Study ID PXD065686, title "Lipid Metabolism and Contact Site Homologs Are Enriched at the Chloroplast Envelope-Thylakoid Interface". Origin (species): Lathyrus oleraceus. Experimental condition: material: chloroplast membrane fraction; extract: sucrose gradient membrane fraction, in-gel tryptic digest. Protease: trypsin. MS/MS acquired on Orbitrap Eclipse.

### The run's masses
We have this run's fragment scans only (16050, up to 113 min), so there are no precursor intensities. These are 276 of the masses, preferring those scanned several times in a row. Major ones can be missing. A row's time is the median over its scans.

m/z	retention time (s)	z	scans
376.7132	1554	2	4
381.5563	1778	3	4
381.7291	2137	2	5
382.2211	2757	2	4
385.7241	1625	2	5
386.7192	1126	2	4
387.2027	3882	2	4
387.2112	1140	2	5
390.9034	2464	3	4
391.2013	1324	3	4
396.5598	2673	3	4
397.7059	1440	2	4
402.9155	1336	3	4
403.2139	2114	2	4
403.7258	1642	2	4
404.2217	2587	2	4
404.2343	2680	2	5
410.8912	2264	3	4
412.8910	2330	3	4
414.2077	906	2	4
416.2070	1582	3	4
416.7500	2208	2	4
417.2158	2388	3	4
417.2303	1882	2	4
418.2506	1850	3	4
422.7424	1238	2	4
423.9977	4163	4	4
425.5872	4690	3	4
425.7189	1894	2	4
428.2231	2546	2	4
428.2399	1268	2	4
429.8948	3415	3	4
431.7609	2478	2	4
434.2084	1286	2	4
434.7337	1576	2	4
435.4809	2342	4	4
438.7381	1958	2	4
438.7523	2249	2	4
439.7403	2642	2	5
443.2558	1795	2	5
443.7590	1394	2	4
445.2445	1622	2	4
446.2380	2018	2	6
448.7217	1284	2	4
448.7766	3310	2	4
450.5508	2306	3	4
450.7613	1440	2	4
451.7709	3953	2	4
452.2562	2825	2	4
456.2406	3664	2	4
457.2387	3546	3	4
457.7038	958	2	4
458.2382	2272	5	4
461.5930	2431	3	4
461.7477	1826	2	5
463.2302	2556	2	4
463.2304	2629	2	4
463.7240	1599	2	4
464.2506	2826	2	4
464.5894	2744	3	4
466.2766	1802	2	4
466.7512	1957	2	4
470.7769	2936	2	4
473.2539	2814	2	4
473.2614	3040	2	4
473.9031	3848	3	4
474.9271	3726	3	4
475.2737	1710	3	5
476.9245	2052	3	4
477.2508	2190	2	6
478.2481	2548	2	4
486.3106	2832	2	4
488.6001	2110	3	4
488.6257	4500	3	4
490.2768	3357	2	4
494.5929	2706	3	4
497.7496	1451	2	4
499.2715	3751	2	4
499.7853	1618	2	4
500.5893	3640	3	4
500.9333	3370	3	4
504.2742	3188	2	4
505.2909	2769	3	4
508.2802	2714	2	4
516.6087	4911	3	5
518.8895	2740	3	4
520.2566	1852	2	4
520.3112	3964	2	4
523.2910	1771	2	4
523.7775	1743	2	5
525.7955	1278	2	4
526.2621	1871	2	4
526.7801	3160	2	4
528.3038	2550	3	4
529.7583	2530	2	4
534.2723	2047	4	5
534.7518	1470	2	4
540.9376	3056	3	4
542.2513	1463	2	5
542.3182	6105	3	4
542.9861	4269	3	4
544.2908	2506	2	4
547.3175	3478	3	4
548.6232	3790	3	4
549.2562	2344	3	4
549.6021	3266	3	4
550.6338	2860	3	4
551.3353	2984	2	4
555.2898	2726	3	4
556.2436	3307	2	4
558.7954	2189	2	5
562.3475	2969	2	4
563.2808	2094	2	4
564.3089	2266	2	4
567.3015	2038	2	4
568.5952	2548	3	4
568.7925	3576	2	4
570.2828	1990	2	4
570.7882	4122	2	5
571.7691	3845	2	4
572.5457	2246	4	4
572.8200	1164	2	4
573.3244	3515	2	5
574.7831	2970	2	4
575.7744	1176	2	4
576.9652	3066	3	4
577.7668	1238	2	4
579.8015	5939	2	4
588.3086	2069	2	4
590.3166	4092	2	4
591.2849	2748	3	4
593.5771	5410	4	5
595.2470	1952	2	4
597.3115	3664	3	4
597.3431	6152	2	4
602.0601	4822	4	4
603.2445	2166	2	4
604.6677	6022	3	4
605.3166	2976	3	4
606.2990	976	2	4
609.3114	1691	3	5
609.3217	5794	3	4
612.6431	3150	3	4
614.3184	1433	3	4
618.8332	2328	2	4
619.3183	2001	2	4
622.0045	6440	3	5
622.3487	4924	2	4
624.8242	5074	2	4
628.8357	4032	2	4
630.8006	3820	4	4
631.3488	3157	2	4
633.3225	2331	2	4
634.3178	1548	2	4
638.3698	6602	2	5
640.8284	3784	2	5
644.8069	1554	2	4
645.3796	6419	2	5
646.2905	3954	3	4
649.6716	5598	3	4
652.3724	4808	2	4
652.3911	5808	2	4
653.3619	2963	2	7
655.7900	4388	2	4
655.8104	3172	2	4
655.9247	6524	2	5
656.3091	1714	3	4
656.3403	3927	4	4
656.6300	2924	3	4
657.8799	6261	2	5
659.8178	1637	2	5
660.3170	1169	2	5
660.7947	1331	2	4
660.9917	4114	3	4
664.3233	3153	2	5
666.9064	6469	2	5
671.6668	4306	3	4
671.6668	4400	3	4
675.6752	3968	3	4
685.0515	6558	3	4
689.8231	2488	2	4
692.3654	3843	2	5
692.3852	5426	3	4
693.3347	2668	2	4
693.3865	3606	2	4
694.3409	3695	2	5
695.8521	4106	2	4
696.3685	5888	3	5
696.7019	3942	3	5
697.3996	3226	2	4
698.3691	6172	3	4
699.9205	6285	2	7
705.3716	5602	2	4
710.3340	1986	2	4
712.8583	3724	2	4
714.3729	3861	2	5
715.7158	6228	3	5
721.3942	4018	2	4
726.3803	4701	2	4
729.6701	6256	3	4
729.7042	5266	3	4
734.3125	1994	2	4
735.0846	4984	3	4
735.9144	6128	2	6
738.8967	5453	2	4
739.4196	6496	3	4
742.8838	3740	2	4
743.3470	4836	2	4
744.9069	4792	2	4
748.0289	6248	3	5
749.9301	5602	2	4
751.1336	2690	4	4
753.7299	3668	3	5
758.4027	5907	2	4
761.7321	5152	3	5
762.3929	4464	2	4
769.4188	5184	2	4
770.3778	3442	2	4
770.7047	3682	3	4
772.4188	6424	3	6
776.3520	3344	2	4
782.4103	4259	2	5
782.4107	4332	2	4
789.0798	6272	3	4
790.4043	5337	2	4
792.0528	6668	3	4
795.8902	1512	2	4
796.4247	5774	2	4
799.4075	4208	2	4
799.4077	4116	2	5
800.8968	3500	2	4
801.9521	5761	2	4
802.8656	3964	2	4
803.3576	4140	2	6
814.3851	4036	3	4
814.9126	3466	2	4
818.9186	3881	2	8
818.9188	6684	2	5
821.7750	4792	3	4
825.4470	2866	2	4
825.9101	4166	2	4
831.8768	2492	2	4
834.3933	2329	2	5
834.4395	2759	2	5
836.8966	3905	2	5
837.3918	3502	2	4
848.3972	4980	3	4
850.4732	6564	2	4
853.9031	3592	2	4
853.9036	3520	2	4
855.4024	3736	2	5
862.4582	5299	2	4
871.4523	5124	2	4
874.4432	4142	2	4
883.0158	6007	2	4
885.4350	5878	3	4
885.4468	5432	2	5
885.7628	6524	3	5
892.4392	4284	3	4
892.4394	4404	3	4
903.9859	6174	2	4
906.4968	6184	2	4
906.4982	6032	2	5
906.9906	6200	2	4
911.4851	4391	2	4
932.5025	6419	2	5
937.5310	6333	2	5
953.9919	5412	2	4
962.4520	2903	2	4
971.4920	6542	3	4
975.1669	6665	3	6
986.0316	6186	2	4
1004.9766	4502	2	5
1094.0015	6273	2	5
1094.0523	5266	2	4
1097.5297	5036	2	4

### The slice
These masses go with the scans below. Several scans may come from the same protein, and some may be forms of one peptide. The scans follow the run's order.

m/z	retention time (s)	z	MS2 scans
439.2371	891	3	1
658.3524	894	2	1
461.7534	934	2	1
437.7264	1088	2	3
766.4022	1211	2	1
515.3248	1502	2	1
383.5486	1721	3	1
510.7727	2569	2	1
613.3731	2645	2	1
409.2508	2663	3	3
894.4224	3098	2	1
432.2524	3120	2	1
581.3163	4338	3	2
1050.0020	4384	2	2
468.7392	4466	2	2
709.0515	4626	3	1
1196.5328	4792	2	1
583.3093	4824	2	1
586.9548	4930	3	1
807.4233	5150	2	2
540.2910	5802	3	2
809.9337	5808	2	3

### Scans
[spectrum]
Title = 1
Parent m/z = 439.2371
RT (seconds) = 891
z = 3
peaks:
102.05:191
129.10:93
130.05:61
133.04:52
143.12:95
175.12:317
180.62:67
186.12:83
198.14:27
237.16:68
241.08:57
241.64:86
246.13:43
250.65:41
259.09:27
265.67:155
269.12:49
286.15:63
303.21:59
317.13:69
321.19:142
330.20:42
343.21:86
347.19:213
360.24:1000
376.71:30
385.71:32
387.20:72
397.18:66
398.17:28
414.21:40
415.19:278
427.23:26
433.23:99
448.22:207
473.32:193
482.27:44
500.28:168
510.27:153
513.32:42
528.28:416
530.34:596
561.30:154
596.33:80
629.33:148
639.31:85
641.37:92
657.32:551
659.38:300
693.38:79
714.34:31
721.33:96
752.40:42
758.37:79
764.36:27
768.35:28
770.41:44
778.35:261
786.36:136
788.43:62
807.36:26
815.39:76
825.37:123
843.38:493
Fragment ions:
  102.05 a1
  175.12 y1
  180.62 y3++
  186.12 int GK
  237.16 y4++
  241.08 int EE-H2O
  259.09 int EE
  265.67 y5++
  269.12 b2-NH3
  286.15 b2
  303.21 y2
  321.19 y6-H2O++
  330.20 y6++
  343.21 y3-NH3
  360.24 y3
  385.71 y7-H2O++
  387.20 a3
  397.18 b3-H2O
  398.17 b3-NH3
  415.19 b3
  433.23 precursor-H2O+++
  473.32 y4
  500.28 a4
  510.27 b4-H2O
  513.32 y5-NH3
  528.28 b4
  530.34 y5
  629.33 a5
  639.31 b5-H2O
  641.37 y6-H2O
  657.32 b5
  659.38 y6
  758.37 a6
  768.35 b6-H2O
  770.41 y7-H2O
  786.36 b6
  788.43 y7
  815.39 a7
  825.37 b7-H2O
  843.38 b7
ID: EREIEEGIGKR
Est. probability: 99%

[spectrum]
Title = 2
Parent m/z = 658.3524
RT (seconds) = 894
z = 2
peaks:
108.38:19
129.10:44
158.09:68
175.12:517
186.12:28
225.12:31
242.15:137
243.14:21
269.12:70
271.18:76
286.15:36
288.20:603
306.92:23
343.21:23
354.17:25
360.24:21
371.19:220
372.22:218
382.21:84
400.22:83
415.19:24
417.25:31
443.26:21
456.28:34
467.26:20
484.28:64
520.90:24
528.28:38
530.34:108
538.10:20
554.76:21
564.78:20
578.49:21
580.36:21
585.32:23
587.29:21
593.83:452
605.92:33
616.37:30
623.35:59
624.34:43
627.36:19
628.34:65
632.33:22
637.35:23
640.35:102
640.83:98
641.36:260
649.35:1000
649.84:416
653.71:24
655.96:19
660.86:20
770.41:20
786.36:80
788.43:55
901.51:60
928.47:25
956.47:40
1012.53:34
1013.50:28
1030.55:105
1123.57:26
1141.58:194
The same neutral mass as scan 1, in a different charge state and at about the same time. Shared peaks include that scan's b2, b3, b4, b6, y1, y3, y5 and y7.
Fragment ions:
  158.09 y1-NH3
  175.12 y1
  186.12 int GK
  225.12 int EI-H2O
  243.14 int EI
  269.12 b2-NH3
  286.15 b2
  343.21 y3-NH3
  360.24 y3
  415.19 b3
  528.28 b4
  530.34 y5
  585.32 y10-NH3++
  593.83 y10++
  649.35 precursor-H2O++
  649.84 precursor-NH3++
  770.41 y7-H2O
  786.36 b6
  788.43 y7
  901.51 y8
  928.47 a8
  956.47 b8
  1012.53 y9-H2O
  1013.50 b9
  1030.55 y9
  1123.57 b10-H2O
  1141.58 b10
ID: EREIEEGIGKR
Est. probability: 99%

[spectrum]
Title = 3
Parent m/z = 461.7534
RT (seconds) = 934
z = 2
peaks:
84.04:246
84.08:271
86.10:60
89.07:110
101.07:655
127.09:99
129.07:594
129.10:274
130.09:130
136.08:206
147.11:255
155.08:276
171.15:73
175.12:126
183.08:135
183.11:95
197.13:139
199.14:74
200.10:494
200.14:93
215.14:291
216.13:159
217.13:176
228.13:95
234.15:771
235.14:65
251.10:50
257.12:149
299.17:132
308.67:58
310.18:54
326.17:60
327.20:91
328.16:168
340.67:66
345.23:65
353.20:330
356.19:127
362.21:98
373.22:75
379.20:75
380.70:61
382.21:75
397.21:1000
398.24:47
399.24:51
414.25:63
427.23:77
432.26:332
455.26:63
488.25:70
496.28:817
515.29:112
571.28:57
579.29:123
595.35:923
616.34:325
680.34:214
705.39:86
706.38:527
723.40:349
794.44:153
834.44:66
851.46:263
Fragment ions:
  84.04 Imm-Q-NH3
  84.08 Imm-K-NH3
  101.07 a2
  129.07 b2
  129.10 y1-H2O
  130.09 y1-NH3
  136.08 Imm-Y
  147.11 y1
  171.15 int VV-CO
  199.14 int VV
  200.10 b3
  200.14 int QV-CO
  216.13 y2-H2O
  228.13 int QV
  234.15 y2
  251.10 int YS
  257.12 int GAQ
  299.17 int AQV
  327.20 int QVV
  328.16 b4
  353.20 y6-H2O++
  356.19 int GAQV
  362.21 y6++
  379.20 y3-H2O
  397.21 y3
  398.24 int AQVV
  399.24 a5
  427.23 b5
  496.28 y4
  595.35 y5
  705.39 y6-H2O
  706.38 y6-NH3
  723.40 y6
  794.44 y7
  834.44 y8-NH3
  851.46 y8
ID: AGAQVVYSK
Est. probability: 99%
Probably co-isolated: EITM[+15.9949]SAVR, 2+, precursor 461.74. Ions: y1 175.12, y3 345.23, y4 432.26, y5 579.29, y6 680.34

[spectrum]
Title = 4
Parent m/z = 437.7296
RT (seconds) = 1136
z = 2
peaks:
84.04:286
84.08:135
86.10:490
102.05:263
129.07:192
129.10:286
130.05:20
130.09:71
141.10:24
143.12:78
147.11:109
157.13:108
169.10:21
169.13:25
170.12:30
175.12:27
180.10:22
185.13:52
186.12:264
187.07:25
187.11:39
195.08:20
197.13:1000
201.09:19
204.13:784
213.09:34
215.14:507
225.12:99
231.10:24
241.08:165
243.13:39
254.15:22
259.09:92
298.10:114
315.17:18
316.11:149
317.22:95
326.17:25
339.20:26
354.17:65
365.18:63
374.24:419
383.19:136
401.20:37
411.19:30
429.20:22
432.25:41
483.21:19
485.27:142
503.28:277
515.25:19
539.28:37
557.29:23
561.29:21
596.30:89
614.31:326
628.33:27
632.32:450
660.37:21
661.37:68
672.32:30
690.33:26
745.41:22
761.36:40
Fragment ions:
  84.04 Imm-E-H2O
  84.08 Imm-K-NH3
  86.10 Imm-L/I
  102.05 a1
  129.10 y1-H2O
  130.09 y1-NH3
  147.11 y1
  186.12 y2-H2O
  187.07 int EG
  187.11 y2-NH3
  204.13 y2
  215.14 a2
  225.12 b2-H2O
  231.10 int EE-CO
  241.08 int EE-H2O
  243.13 b2
  259.09 int EE
  298.10 int EEG-H2O
  316.11 int EEG
  317.22 y3
  354.17 b3-H2O
  374.24 y4
  429.20 int IEEG
  483.21 b4-H2O
  485.27 y5-H2O
  503.28 y5
  614.31 y6-H2O
  632.32 y6
  745.41 y7
ID: EIEEGIGK
Est. probability: 99%

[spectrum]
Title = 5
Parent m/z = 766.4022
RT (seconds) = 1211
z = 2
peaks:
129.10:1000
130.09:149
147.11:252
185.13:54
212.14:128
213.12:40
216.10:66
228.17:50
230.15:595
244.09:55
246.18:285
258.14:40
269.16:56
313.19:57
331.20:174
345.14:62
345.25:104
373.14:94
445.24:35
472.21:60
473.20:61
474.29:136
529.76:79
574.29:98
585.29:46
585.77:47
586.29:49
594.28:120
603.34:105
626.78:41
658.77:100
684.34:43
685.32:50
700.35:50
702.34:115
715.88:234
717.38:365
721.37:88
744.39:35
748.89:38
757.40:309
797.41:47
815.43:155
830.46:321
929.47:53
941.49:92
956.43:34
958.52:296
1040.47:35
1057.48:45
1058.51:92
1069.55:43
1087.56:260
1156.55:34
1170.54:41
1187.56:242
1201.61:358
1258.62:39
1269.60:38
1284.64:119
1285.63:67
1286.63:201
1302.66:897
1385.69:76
Fragment ions:
  129.10 y1-H2O
  130.09 y1-NH3
  147.11 y1
  212.14 b2-H2O
  213.12 b2-NH3
  216.10 int TN
  228.17 y2-H2O
  230.15 b2
  244.09 int NE
  246.18 y2
  313.19 b3-H2O
  331.20 b3
  345.14 int TNE
  345.25 y3
  373.14 int NEE
  445.24 b4
  472.21 int NEEV
  473.20 int TNEQ
  474.29 y4
  529.76 b9++
  574.29 b5
  585.77 b10-NH3++
  594.28 b10++
  603.34 y5
  685.32 b6-NH3
  700.35 y6-NH3
  702.34 b6
  715.88 y12++
  717.38 y6
  757.40 precursor-H2O++
  797.41 b7-H2O
  815.43 b7
  830.46 y7
  929.47 b8
  941.49 y8-NH3
  958.52 y8
  1058.51 b9
  1069.55 y9-H2O
  1087.56 y9
  1170.54 b10-NH3
  1187.56 b10
  1201.61 y10
  1258.62 a11
  1269.60 b11-NH3
  1284.64 y11-H2O
  1285.63 y11-NH3
  1286.63 b11
  1302.66 y11
  1385.69 b12
ID: TKTNEQINEEVVK
Est. probability: 99%

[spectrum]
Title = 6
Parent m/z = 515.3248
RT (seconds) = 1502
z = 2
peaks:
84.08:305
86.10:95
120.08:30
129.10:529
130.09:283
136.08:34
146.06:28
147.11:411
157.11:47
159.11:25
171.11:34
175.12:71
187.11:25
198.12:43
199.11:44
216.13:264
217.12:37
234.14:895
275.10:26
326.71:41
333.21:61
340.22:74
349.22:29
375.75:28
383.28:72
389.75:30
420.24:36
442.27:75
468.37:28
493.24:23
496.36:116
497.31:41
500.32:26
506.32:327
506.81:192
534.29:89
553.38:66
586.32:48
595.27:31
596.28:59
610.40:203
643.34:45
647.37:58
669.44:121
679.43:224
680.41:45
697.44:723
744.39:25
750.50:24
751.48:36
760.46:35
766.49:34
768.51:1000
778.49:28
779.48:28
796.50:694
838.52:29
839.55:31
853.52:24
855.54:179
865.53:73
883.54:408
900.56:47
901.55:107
Fragment ions:
  84.08 Imm-K-NH3
  86.10 Imm-L/I
  129.10 y1-H2O
  130.09 y1-NH3
  147.11 y1
  159.11 int SV-CO
  171.11 int LG
  187.11 int SV
  216.13 y2-H2O
  217.12 y2-NH3
  234.14 y2
  333.21 y3
  340.22 b7-H2O++
  349.22 b7++
  383.28 b3
  389.75 b8-H2O++
  420.24 y4
  442.27 b9++
  468.37 a4
  496.36 b4
  506.32 precursor-H2O++
  506.81 precursor-NH3++
  534.29 y6
  553.38 b5
  610.40 b6
  647.37 y7
  669.44 a7
  679.43 b7-H2O
  680.41 b7-NH3
  697.44 b7
  760.46 y8
  768.51 a8
  778.49 b8-H2O
  779.48 b8-NH3
  796.50 b8
  855.54 a9
  865.53 b9-H2O
  883.54 b9
ID: RLILGGSVSK
Est. probability: 99%

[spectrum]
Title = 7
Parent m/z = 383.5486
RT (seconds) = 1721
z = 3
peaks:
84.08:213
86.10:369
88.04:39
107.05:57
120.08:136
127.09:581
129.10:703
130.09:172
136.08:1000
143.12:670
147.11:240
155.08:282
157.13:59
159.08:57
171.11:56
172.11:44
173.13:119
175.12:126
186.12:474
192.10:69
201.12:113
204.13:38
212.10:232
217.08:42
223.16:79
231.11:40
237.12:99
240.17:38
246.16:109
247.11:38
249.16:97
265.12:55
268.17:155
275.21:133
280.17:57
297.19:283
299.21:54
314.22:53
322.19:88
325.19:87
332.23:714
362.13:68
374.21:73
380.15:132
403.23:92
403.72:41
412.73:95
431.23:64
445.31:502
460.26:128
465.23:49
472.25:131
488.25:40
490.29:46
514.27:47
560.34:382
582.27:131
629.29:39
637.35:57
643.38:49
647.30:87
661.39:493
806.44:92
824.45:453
Fragment ions:
  84.08 Imm-K-NH3
  86.10 Imm-L/I
  88.04 Imm-D
  127.09 a2
  129.10 y1-H2O
  130.09 y1-NH3
  136.08 Imm-Y
  143.12 int GL-CO
  147.11 y1
  155.08 b2
  171.11 int GL
  186.12 int GK
  212.10 b3
  217.08 int TD
  223.16 y4++
  237.12 int YT-CO
  247.11 int YT-H2O
  265.12 int YT
  268.17 int PGL
  275.21 y2
  297.19 a4
  299.21 int IGK
  314.22 y3-H2O
  325.19 b4
  332.23 y3
  362.13 int YTD-H2O
  380.15 int YTD
  403.72 y7-H2O++
  412.73 y7++
  431.23 int PGLY
  445.31 y4
  460.26 a5
  488.25 b5
  560.34 y5
  643.38 y6-H2O
  647.30 int PGLYTD
  661.39 y6
  806.44 y7-H2O
  824.45 y7
ID: GPGLYTDIGKK
Est. probability: 99%

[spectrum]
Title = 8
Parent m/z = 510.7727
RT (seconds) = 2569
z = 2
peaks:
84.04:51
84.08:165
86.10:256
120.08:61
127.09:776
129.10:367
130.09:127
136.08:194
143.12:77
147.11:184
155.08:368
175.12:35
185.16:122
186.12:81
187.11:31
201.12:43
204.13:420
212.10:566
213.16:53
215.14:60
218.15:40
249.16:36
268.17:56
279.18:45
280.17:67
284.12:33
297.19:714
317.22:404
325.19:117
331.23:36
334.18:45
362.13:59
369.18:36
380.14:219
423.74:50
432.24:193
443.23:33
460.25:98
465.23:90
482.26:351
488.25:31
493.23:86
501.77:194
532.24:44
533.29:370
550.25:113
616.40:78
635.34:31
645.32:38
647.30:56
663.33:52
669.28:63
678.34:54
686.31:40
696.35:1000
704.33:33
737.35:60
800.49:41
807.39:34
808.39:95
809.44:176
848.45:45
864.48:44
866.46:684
Relative to scan 7, this peptide measures about 128.09 Da lighter. The peaks in common include that scan's b2, b3, b4, b5 and y1. Shifted by that mass: scan 7's y3 to 204.13 (y2 here), y4 to 317.22 (y3 here), y5 to 432.24 (y4 here), y6 to 533.29 (y5 here), y7 to 696.35 (y6 here).
Fragment ions:
  84.08 Imm-K-NH3
  86.10 Imm-L/I
  127.09 a2
  129.10 y1-H2O
  130.09 y1-NH3
  136.08 Imm-Y
  147.11 y1
  155.08 b2
  186.12 y2-H2O
  187.11 y2-NH3
  204.13 y2
  212.10 b3
  268.17 int PGL
  297.19 a4
  317.22 y3
  325.19 b4
  334.18 int GLY
  362.13 int YTD-H2O
  380.14 int YTD
  432.24 y4
  460.25 a5
  482.26 y9++
  488.25 b5
  501.77 precursor-H2O++
  533.29 y5
  647.30 int PGLYTD
  678.34 y6-H2O
  686.31 b7-H2O
  696.35 y6
  704.33 b7
  809.44 y7
  848.45 y8-H2O
  866.46 y8
ID: GPGLYTDIGK
Est. probability: 99%

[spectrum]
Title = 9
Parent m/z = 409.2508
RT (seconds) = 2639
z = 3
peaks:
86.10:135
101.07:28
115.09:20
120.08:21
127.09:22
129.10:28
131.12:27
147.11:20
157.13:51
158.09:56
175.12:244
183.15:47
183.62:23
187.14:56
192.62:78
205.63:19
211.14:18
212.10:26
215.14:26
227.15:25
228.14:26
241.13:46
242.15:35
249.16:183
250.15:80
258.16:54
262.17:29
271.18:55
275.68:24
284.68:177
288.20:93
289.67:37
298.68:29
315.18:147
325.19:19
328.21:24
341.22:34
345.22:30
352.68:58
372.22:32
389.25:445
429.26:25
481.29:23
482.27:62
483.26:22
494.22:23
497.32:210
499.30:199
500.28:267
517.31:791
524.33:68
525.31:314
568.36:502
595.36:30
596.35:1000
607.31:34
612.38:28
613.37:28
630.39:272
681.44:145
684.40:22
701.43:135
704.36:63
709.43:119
Fragment ions:
  86.10 Imm-L/I
  101.07 Imm-Q
  158.09 b3++
  175.12 y1
  183.15 int PL-CO
  187.14 int TL-CO
  211.14 int PL
  215.14 int TL
  241.13 b2-NH3
  242.15 int LQ
  250.15 y4-H2O++
  258.16 b2
  271.18 y2-NH3
  288.20 y2
  289.67 b6-H2O++
  298.68 b6++
  315.18 b3
  372.22 y3-NH3
  389.25 y3
  497.32 a5
  499.30 y4-H2O
  500.28 y4-NH3
  517.31 y4
  525.31 b5
  568.36 a6
  596.35 b6
  612.38 y5-H2O
  613.37 y5-NH3
  630.39 y5
  681.44 a7
  684.40 y6-NH3
  701.43 y6
  709.43 b7
ID: TRGPLALQTLR
Est. probability: 99%

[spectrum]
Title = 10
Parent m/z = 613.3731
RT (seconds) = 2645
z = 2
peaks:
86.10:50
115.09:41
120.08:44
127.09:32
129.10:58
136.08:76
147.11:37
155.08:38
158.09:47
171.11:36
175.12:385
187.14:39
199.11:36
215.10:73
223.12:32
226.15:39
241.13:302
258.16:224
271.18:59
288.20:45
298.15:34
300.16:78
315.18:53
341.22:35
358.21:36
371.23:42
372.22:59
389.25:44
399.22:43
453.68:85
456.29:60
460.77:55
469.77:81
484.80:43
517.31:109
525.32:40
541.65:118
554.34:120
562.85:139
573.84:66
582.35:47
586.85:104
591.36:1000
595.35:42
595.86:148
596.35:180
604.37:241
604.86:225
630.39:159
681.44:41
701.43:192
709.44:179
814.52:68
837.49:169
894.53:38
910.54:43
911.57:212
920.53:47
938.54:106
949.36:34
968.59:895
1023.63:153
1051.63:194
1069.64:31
The same neutral mass as scan 9, in a different charge state and at about the same time. Recurring here: that scan's b6, b7, y1, y2, y3, y4, y5 and y6.
Fragment ions:
  86.10 Imm-L/I
  127.09 int GP-CO
  155.08 int GP
  158.09 y1-NH3
  175.12 y1
  241.13 b2-NH3
  258.16 b2
  271.18 y2-NH3
  288.20 y2
  298.15 b3-NH3
  315.18 b3
  372.22 y3-NH3
  389.25 y3
  456.29 y8++
  460.77 b9-H2O++
  469.77 b9++
  484.80 y9++
  517.31 y4
  525.32 b5
  554.34 y10-NH3++
  562.85 y10++
  596.35 b6
  604.37 precursor-H2O++
  604.86 precursor-NH3++
  630.39 y5
  681.44 a7
  701.43 y6
  709.44 b7
  814.52 y7
  837.49 b8
  910.54 a9
  911.57 y8
  920.53 b9-H2O
  938.54 b9
  968.59 y9
  1023.63 a10
  1051.63 b10
ID: TRGPLALQTLR
Est. probability: 99%

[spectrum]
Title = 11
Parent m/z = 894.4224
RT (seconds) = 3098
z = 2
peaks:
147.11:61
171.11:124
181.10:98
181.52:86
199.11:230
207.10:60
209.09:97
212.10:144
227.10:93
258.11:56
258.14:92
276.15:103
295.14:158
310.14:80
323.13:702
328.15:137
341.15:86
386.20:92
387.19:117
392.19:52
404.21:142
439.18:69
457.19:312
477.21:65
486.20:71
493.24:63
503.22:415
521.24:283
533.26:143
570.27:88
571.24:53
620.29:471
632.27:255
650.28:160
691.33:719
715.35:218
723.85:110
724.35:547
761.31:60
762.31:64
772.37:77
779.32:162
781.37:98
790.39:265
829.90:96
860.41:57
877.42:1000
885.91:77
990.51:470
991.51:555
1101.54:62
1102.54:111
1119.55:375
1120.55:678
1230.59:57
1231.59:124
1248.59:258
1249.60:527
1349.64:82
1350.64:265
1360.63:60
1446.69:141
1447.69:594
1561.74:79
Fragment ions: nothing assigned
ID: unassigned
Several fragments fit a peptide of similar m/z: EPNPTEEISVASEQEK, 2+, precursor 893.92. Ions: y1 147.11, b2 227.10, y2 276.15, b3 341.15, y3 404.21, y4 533.26, y5 620.29, y6 691.33, y7 790.39, y8 877.42, y9 990.51, y10 1119.55, y11 1248.59, y12 1349.64, y13 1446.69

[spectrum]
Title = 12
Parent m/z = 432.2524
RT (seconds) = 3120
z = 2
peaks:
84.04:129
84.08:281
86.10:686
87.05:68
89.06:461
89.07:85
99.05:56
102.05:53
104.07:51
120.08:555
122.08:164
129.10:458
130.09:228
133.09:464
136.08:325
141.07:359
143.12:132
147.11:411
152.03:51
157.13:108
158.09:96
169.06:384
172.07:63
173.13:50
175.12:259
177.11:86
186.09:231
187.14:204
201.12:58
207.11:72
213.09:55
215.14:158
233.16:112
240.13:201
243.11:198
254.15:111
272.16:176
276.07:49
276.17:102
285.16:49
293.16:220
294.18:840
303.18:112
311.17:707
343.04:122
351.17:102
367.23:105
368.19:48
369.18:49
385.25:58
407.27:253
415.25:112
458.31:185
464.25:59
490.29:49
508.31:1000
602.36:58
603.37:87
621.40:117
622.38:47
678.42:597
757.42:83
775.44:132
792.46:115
Fragment ions:
  84.08 Imm-K-NH3
  86.10 Imm-L/I
  87.05 Imm-N
  120.08 Imm-F
  129.10 y1-H2O
  130.09 y1-NH3
  147.11 y1
  158.09 a2
  169.06 b2-NH3
  172.07 int NG
  186.09 b2
  187.14 int IT-CO
  215.14 int IT
  243.11 b3
  254.15 int GIT-H2O
  272.16 int GIT
  276.17 y2-H2O
  285.16 int NGI
  294.18 y2
  385.25 int GITL
  407.27 y3
  508.31 y4
  621.40 y5
  678.42 y6
  775.44 y7-NH3
  792.46 y7
ID: ANGITLFK
Est. probability: 99%

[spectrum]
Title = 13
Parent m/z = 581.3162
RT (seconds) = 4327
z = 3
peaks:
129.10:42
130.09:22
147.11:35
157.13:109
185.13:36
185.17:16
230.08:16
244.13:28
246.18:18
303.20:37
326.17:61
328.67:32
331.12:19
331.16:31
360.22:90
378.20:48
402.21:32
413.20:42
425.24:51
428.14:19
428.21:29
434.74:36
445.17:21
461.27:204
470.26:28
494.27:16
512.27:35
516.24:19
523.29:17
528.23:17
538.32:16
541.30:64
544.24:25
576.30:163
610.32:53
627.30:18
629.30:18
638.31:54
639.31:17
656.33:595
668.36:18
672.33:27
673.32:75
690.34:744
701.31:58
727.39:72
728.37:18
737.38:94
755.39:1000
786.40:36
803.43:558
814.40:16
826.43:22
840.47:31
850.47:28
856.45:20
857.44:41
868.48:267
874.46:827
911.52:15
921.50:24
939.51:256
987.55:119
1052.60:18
Fragment ions:
  129.10 y1-H2O
  130.09 y1-NH3
  147.11 y1
  157.13 int IA-CO
  185.13 int IA
  230.08 int ND
  244.13 b2
  246.18 y2
  303.20 y3
  326.17 int PLD
  328.67 b6++
  331.12 int NDT
  331.16 b3
  360.22 y4
  378.20 b7++
  402.21 y8++
  413.20 int DSPL
  425.24 int PLDV
  428.21 b4
  434.74 b8++
  461.27 y5
  470.26 b9++
  523.29 b5-H2O
  538.32 int PLDVI
  541.30 b5
  576.30 y6
  638.31 b6-H2O
  656.33 b6
  672.33 y7-H2O
  673.32 y7-NH3
  690.34 y7
  737.38 b7-H2O
  755.39 b7
  786.40 y8-NH3
  803.43 y8
  850.47 b8-H2O
  856.45 y9-H2O
  857.44 y9-NH3
  868.48 b8
  874.46 y9
  911.52 a9
  921.50 b9-H2O
  939.51 b9
  987.55 y10
  1052.60 b10
ID: KDSPLDVIAINDTGGVK
Est. probability: 99%

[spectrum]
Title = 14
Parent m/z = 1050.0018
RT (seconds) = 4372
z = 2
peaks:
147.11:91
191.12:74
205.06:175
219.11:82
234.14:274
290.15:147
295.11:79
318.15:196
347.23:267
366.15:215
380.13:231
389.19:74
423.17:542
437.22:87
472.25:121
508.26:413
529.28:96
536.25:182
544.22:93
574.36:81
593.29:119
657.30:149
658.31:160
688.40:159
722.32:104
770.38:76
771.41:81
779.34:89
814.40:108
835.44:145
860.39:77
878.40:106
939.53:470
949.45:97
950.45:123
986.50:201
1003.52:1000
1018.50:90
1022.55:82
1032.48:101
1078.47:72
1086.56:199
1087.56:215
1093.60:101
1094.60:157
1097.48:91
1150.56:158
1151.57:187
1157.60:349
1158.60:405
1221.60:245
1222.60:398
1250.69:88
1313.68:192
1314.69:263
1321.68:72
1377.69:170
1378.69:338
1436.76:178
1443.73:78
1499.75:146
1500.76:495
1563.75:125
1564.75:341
Fragment ions:
  147.11 y1
  191.12 a2
  219.11 b2
  234.14 y2
  318.15 int M[+15.9949]GI
  347.23 y3
  366.15 b3
  423.17 b4
  472.25 b5-CH4SO
  508.26 a5
  529.28 b6-CH4SO
  536.25 b5
  574.36 y5
  688.40 y6
  722.32 b7
  779.34 b8
  814.40 b9-CH4SO
  860.39 b9-H2O
  878.40 b9
  949.45 b10
  1150.56 y10
  1151.57 y10 13C
  1221.60 y11
  1377.69 y13
  1563.75 y15
ID: AFM[+15.9949]GIGEGVAMPAM[+31.9898]NNILSK
Est. probability: 45%
Alternative assignments: AFM[+15.9949]GIGEGVAM[+31.9898]PAMNNILSK, 45%
The site of the modification is ambiguous.

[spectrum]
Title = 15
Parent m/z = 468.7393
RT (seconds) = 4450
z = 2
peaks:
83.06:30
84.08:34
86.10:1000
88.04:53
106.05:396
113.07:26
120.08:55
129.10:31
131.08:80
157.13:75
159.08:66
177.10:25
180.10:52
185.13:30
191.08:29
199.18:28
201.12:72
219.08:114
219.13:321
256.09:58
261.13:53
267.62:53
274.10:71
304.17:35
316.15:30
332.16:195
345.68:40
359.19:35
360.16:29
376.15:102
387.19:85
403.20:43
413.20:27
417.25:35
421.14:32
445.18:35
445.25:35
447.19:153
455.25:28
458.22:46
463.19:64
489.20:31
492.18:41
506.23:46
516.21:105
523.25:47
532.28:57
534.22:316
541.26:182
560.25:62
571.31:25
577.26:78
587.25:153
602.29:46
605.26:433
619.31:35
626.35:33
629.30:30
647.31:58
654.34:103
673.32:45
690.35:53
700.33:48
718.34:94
Fragment ions:
  86.10 Imm-L/I
  88.04 y1-H2O
  106.05 y1
  131.08 a2
  157.13 int AI-CO
  159.08 b2
  185.13 int AI
  191.08 int M[+15.9949]A-CO
  201.12 y2-H2O
  219.08 int M[+15.9949]A
  219.13 y2
  256.09 b3-H2O
  261.13 int LM[+15.9949]
  274.10 b3
  316.15 int SDL
  332.16 int LM[+15.9949]A
  359.19 a4
  376.15 int DLM[+15.9949]
  387.19 b4
  445.25 int LM[+15.9949]AI
  447.19 int DLM[+15.9949]A
  463.19 int SDLM[+15.9949]
  506.23 a5
  516.21 b5-H2O
  532.28 y5-H2O
  534.22 b5
  541.26 b6-CH4SO
  577.26 a6
  587.25 b6-H2O
  605.26 b6
  654.34 b7-CH4SO
  690.35 a7
  700.33 b7-H2O
  718.34 b7
ID: ASDLM[+15.9949]AILS
Est. probability: 99%

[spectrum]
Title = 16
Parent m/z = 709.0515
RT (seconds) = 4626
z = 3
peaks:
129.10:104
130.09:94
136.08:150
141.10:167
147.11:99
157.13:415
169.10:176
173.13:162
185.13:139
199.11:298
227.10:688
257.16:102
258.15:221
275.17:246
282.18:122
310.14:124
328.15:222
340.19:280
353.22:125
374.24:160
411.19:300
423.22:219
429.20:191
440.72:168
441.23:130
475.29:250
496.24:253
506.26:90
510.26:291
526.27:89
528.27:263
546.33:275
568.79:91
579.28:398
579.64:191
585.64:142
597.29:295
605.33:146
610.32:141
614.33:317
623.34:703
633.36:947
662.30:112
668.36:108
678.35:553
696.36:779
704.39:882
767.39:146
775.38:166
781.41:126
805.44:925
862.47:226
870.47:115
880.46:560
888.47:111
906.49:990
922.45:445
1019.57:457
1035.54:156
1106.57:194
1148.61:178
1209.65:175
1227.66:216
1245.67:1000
Fragment ions: nothing assigned
ID: unknown

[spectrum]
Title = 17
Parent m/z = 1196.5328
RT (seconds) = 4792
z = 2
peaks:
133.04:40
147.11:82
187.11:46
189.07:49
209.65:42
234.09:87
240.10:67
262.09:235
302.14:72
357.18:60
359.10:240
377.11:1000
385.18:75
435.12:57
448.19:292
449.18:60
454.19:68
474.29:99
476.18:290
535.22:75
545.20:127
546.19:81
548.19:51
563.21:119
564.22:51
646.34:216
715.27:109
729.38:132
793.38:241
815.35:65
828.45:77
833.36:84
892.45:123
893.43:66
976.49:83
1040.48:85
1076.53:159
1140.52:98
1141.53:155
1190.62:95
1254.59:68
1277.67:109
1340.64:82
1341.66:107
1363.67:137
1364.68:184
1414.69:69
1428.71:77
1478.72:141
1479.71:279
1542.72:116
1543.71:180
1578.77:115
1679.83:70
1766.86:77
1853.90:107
Fragment ions:
  133.04 a1
  147.11 y1
  187.11 int VS
  234.09 a2
  262.09 b2
  359.10 b3-H2O
  377.11 b3
  435.12 int M[+15.9949]GDD
  448.19 a4
  474.29 y4
  476.18 b4
  535.22 a5
  545.20 b5-H2O
  563.21 b5
  646.34 y6
  729.38 y7-CH4SO
  793.38 y7
  892.45 y8
  1076.53 y10-CH4SO
  1140.52 y10
  1340.64 y12
  1363.67 y13-CH4SO
  1364.68 y13-CH4SO 13C
  1542.72 y14
ID: C[+57.0215]TDVSSTVDSSLTM[+15.9949]VM[+15.9949]GDDLVK
Est. probability: 99%

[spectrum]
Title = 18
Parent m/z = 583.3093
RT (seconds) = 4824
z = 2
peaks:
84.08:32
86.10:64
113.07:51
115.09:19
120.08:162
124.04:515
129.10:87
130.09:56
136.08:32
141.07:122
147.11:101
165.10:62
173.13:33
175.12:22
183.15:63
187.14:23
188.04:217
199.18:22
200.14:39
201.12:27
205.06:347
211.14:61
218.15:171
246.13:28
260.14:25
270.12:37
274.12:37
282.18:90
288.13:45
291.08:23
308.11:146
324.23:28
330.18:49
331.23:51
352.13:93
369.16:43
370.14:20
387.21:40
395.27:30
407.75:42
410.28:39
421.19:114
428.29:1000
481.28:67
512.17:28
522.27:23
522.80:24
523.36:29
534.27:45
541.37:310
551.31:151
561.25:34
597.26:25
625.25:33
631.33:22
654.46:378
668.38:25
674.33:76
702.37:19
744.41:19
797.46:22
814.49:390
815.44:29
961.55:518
Fragment ions:
  84.08 Imm-K-NH3
  86.10 Imm-L/I
  120.08 Imm-F
  129.10 y1-H2O
  130.09 y1-NH3
  141.07 b2-CH4SO
  147.11 y1
  183.15 int LP-CO
  200.14 y2-H2O
  201.12 y2-NH3
  205.06 b2
  211.14 int LP
  218.15 y2
  246.13 int C[+57.0215]I-CO
  274.12 int C[+57.0215]I
  282.18 int PLA
  288.13 b3-CH4SO
  308.11 int FC[+57.0215]
  324.23 int ILP
  331.23 y3
  352.13 b3
  387.21 int C[+57.0215]IL
  395.27 int LPLA
  407.75 y7++
  410.28 y4-H2O
  421.19 int FC[+57.0215]I
  428.29 y4
  481.28 y8++
  512.17 b4
  534.27 int FC[+57.0215]IL
  541.37 y5
  551.31 precursor-CH4SO++
  561.25 b5-CH4SO
  597.26 a5
  625.25 b5
  654.46 y6
  674.33 b6-CH4SO
  797.46 y7-NH3
  814.49 y7
  961.55 y8
ID: GM[+15.9949]FC[+57.0215]ILPLAK
Est. probability: 99%

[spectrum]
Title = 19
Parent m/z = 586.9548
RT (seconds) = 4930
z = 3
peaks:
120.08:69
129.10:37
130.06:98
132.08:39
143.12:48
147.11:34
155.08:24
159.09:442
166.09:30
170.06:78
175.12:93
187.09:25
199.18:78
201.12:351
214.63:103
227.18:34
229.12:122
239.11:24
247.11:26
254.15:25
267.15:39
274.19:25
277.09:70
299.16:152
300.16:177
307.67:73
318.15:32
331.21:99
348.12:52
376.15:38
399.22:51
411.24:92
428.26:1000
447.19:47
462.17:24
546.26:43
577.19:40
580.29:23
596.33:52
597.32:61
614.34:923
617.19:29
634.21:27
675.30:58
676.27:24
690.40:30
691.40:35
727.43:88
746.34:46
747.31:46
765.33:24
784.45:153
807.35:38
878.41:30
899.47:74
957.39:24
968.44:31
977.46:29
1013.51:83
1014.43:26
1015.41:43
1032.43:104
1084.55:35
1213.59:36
Fragment ions:
  155.08 int PG
  159.09 Imm-W
  175.12 y1
  201.12 a2
  214.63 y4++
  229.12 b2
  247.11 int VM[+15.9949]
  254.15 int PGV
  274.19 y2
  277.09 int M[+15.9949]E
  299.16 y5-NH3++
  300.16 b3
  307.67 y5++
  318.15 int AVM[+15.9949]
  331.21 y3
  348.12 int M[+15.9949]EA
  376.15 int VM[+15.9949]E
  399.22 b4
  411.24 y4-NH3
  428.26 y4
  447.19 int AVM[+15.9949]E
  462.17 int M[+15.9949]EAN
  546.26 b5
  597.32 y5-NH3
  614.34 y5
  675.30 b6
  727.43 y6
  746.34 b7
  784.45 y7
  899.47 y8
  957.39 b9-H2O
  1013.51 y9
  1014.43 b10-H2O
  1015.41 b10-NH3
  1032.43 b10
  1084.55 y10
ID: DLAVM[+15.9949]EANDGIWPGVR
Est. probability: 99%

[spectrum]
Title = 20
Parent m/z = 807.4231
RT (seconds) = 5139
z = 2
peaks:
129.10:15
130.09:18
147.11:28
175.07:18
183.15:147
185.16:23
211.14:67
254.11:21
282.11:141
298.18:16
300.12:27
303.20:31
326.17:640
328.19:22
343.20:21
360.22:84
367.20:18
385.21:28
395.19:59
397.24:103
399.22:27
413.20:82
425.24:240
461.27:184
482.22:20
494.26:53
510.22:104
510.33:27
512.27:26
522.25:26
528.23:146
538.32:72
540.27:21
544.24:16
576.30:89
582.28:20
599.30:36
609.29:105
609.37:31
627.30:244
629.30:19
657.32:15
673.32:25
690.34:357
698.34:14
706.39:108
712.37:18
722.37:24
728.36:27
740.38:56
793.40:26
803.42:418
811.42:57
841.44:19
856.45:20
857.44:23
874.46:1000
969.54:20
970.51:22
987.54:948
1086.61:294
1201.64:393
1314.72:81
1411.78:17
Compared with scan 13, this peptide measures about 128.10 Da lighter. Shared peaks include that scan's y3, y4, y5, y6, y7, y8, y9 and y10. Shifted by that mass: scan 13's b4 to 300.12 (b3 here), b5 to 413.20 (b4 here), b6 to 528.23 (b5 here), b7 to 627.30 (b6 here), b8 to 740.38 (b7 here).
Fragment ions:
  129.10 y1-H2O
  130.09 y1-NH3
  147.11 y1
  175.07 a2
  183.15 int PL-CO
  211.14 int PL
  282.11 b3-H2O
  298.18 int SPL
  300.12 b3
  303.20 y3
  326.17 int PLD
  328.19 int LDV
  343.20 y4-NH3
  360.22 y4
  385.21 a4
  395.19 b4-H2O
  399.22 int DVIA
  413.20 b4
  425.24 int PLDV
  461.27 y5
  510.22 b5-H2O
  528.23 b5
  538.32 int PLDVI
  576.30 y6
  599.30 a6
  609.29 b6-H2O
  627.30 b6
  673.32 y7-NH3
  690.34 y7
  706.39 y14++
  722.37 b7-H2O
  740.38 b7
  793.40 b8-H2O
  803.42 y8
  811.42 b8
  856.45 y9-H2O
  857.44 y9-NH3
  874.46 y9
  969.54 y10-H2O
  970.51 y10-NH3
  987.54 y10
  1086.61 y11
  1201.64 y12
  1314.72 y13
  1411.78 y14
ID: DSPLDVIAINDTGGVK
Est. probability: 99%

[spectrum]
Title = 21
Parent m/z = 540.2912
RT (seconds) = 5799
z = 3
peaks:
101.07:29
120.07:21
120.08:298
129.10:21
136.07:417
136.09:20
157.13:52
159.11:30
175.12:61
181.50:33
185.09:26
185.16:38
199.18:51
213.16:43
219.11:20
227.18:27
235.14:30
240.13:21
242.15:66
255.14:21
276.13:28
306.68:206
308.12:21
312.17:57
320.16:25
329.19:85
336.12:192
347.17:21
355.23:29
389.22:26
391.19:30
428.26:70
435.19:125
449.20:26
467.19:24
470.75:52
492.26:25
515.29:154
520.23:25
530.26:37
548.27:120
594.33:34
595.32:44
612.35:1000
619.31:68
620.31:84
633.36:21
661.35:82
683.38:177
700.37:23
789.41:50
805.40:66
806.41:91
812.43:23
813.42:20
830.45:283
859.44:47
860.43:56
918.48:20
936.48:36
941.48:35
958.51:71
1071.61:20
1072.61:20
Fragment ions:
  101.07 Imm-Q
  120.08 Imm-F
  136.07 Imm-Y
  175.12 y1
  185.09 int PS
  185.16 int VL-CO
  199.18 int LL-CO
  213.16 int VL
  219.11 int FA
  227.18 int LL
  242.15 int LQ
  255.14 y2-NH3
  276.13 int QF
  306.68 y6++
  308.12 a3
  312.17 y3-NH3
  320.16 int GYV
  329.19 y3
  336.12 b3
  347.17 int QFA
  355.23 int LLQ
  389.22 int LQF
  428.26 y4
  435.19 b4
  470.75 y9-H2O++
  515.29 y5
  530.26 b5-H2O
  548.27 b5
  594.33 y6-H2O
  595.32 y6-NH3
  612.35 y6
  633.36 a6
  661.35 b6
  683.38 y7
  789.41 b7
  812.43 y8-H2O
  813.42 y8-NH3
  830.45 y8
  918.48 b8-H2O
  936.48 b8
  941.48 y9-NH3
  958.51 y9
ID: DGYVLLQFAPSVGPR
Est. probability: 99%

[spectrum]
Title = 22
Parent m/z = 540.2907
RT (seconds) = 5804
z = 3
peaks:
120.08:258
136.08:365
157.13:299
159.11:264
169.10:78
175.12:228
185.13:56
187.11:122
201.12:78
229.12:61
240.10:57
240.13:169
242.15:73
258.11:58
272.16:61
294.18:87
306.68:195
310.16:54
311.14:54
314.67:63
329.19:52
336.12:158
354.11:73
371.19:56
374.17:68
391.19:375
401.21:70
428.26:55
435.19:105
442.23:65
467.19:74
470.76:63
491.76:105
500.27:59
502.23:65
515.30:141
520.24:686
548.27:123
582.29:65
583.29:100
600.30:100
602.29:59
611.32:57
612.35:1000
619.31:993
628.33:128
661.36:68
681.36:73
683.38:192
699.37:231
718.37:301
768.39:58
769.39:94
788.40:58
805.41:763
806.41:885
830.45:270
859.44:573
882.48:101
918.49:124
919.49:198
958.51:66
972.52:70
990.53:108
Same precursor as scan 21 and at about the same time. The peaks in common include scan 21's y3, y4, y5, y6, y6++, y7, y8 and y9.
Fragment ions:
  120.08 Imm-F
  136.08 Imm-Y
  175.12 y1
  306.68 y6++
  329.19 y3
  336.12 b3
  428.26 y4
  435.19 b4
  470.76 y9-H2O++
  515.30 y5
  548.27 b5
  612.35 y6
  661.36 b6
  683.38 y7
  830.45 y8
  958.51 y9
ID: DGYVLLQFAPSVGPR
Est. probability: 99%

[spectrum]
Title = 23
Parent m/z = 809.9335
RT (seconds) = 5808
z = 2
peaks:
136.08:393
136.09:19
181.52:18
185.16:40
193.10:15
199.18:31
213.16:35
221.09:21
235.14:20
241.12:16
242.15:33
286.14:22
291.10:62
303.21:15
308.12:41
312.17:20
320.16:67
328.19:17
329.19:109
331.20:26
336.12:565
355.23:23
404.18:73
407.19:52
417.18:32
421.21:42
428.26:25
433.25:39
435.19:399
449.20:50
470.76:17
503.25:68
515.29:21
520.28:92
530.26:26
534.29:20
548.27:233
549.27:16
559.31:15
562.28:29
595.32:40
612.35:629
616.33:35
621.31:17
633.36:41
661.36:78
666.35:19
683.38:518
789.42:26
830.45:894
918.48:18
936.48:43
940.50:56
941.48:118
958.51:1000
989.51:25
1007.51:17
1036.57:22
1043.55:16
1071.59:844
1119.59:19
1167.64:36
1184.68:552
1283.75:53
Same neutral mass as scan 21, at another charge and at about the same time. The peaks in common include that scan's b8, y3, y4, y5, y6, y7, y8 and y9.
Fragment ions:
  136.08 Imm-Y
  185.16 int VL-CO
  193.10 int GY-CO
  213.16 int VL
  221.09 int GY
  242.15 int LQ
  308.12 a3
  312.17 y3-NH3
  320.16 int GYV
  329.19 y3
  336.12 b3
  355.23 int LLQ
  407.19 a4
  417.18 b4-H2O
  428.26 y4
  433.25 int GYVL
  435.19 b4
  470.76 y9-H2O++
  515.29 y5
  520.28 a5
  530.26 b5-H2O
  548.27 b5
  595.32 y6-NH3
  612.35 y6
  633.36 a6
  661.36 b6
  683.38 y7
  789.42 b7
  830.45 y8
  918.48 b8-H2O
  936.48 b8
  940.50 y9-H2O
  941.48 y9-NH3
  958.51 y9
  989.51 b9-H2O
  1007.51 b9
  1071.59 y10
  1167.64 y11-NH3
  1184.68 y11
  1283.75 y12
ID: DGYVLLQFAPSVGPR
Est. probability: 99%

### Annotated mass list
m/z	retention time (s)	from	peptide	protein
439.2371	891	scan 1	EREIEEGIGKR	Large ribosomal subunit protein uL29c (A0A9D4ZW27)
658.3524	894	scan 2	EREIEEGIGKR	Large ribosomal subunit protein uL29c (A0A9D4ZW27)
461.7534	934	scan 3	AGAQVVYSK	20 kDa chaperonin, chloroplastic (A0A9D4X7V9)
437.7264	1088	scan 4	EIEEGIGK	Large ribosomal subunit protein uL29c (A0A9D4ZW27)
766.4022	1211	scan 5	TKTNEQINEEVVK	Large ribosomal subunit protein uL29c (A0A9D4ZW27)
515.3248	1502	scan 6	RLILGGSVSK	Ascorbate transporter (A0A9D4XMV0)
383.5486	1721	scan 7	GPGLYTDIGKK	POR1
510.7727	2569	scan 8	GPGLYTDIGK	POR1
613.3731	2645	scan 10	TRGPLALQTLR	GYF domain-containing protein (A0A9D4VXE0)
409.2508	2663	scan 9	TRGPLALQTLR	GYF domain-containing protein (A0A9D4VXE0)
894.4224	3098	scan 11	unlabelled	-
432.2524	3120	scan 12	ANGITLFK	Clp R domain-containing protein (A0A9D4YIS2)
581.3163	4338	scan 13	KDSPLDVIAINDTGGVK	GAPA
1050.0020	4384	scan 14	AFM[+15.9949]GIGEGVAMPAM[+31.9898]NNILSK (site uncertain)	Ascorbate transporter (A0A9D4XMV0)
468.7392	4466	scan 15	ASDLM[+15.9949]AILS	20 kDa chaperonin, chloroplastic (A0A9D4X7V9)
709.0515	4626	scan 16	unlabelled	-
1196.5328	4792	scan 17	C[+57.0215]TDVSSTVDSSLTM[+15.9949]VM[+15.9949]GDDLVK	GAPA
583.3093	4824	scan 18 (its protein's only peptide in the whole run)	GM[+15.9949]FC[+57.0215]ILPLAK	Uncharacterized protein (A0A9D4Y346) (rests on one peptide)
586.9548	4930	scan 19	DLAVM[+15.9949]EANDGIWPGVR	GYF domain-containing protein (A0A9D4VXE0)
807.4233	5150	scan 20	DSPLDVIAINDTGGVK	GAPA
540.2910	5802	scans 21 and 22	DGYVLLQFAPSVGPR	Single-stranded DNA-binding protein WHY1, chloroplastic (A0A9D4XJA7)
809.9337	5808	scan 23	DGYVLLQFAPSVGPR	Single-stranded DNA-binding protein WHY1, chloroplastic (A0A9D4XJA7)

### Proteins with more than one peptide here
- Scans 1, 2, 4 and 5: 3 peptides of Large ribosomal subunit protein uL29c (KIW84_071468, A0A9D4ZW27). These scans cover residues 65-77 and 116-126 of its 166 residues.
- Scans 3 and 15: 2 peptides of 20 kDa chaperonin, chloroplastic (KIW84_040675, A0A9D4X7V9). These scans cover residues 119-127 and 245-253 of its 253 residues.
- Scans 6 and 14: 2 peptides of Ascorbate transporter (KIW84_045294, A0A9D4XMV0). These scans cover residues 278-297 and 373-382 of its 588 residues.
- Scans 7 and 8: 2 peptides of Outer plastidial membrane protein porin (POR1, P42054). These scans cover residues 4-14 of its 276 residues.
- Scans 9, 10 and 19: 2 peptides of GYF domain-containing protein (KIW84_076767, A0A9D4VXE0). These scans cover residues 282-292 and 377-392 of its 544 residues.
- Scans 13, 17 and 20: 3 peptides of Glyceraldehyde-3-phosphate dehydrogenase A, chloroplastic (GAPA, P12858). These scans cover residues 93-109 and 357-378 of its 405 residues.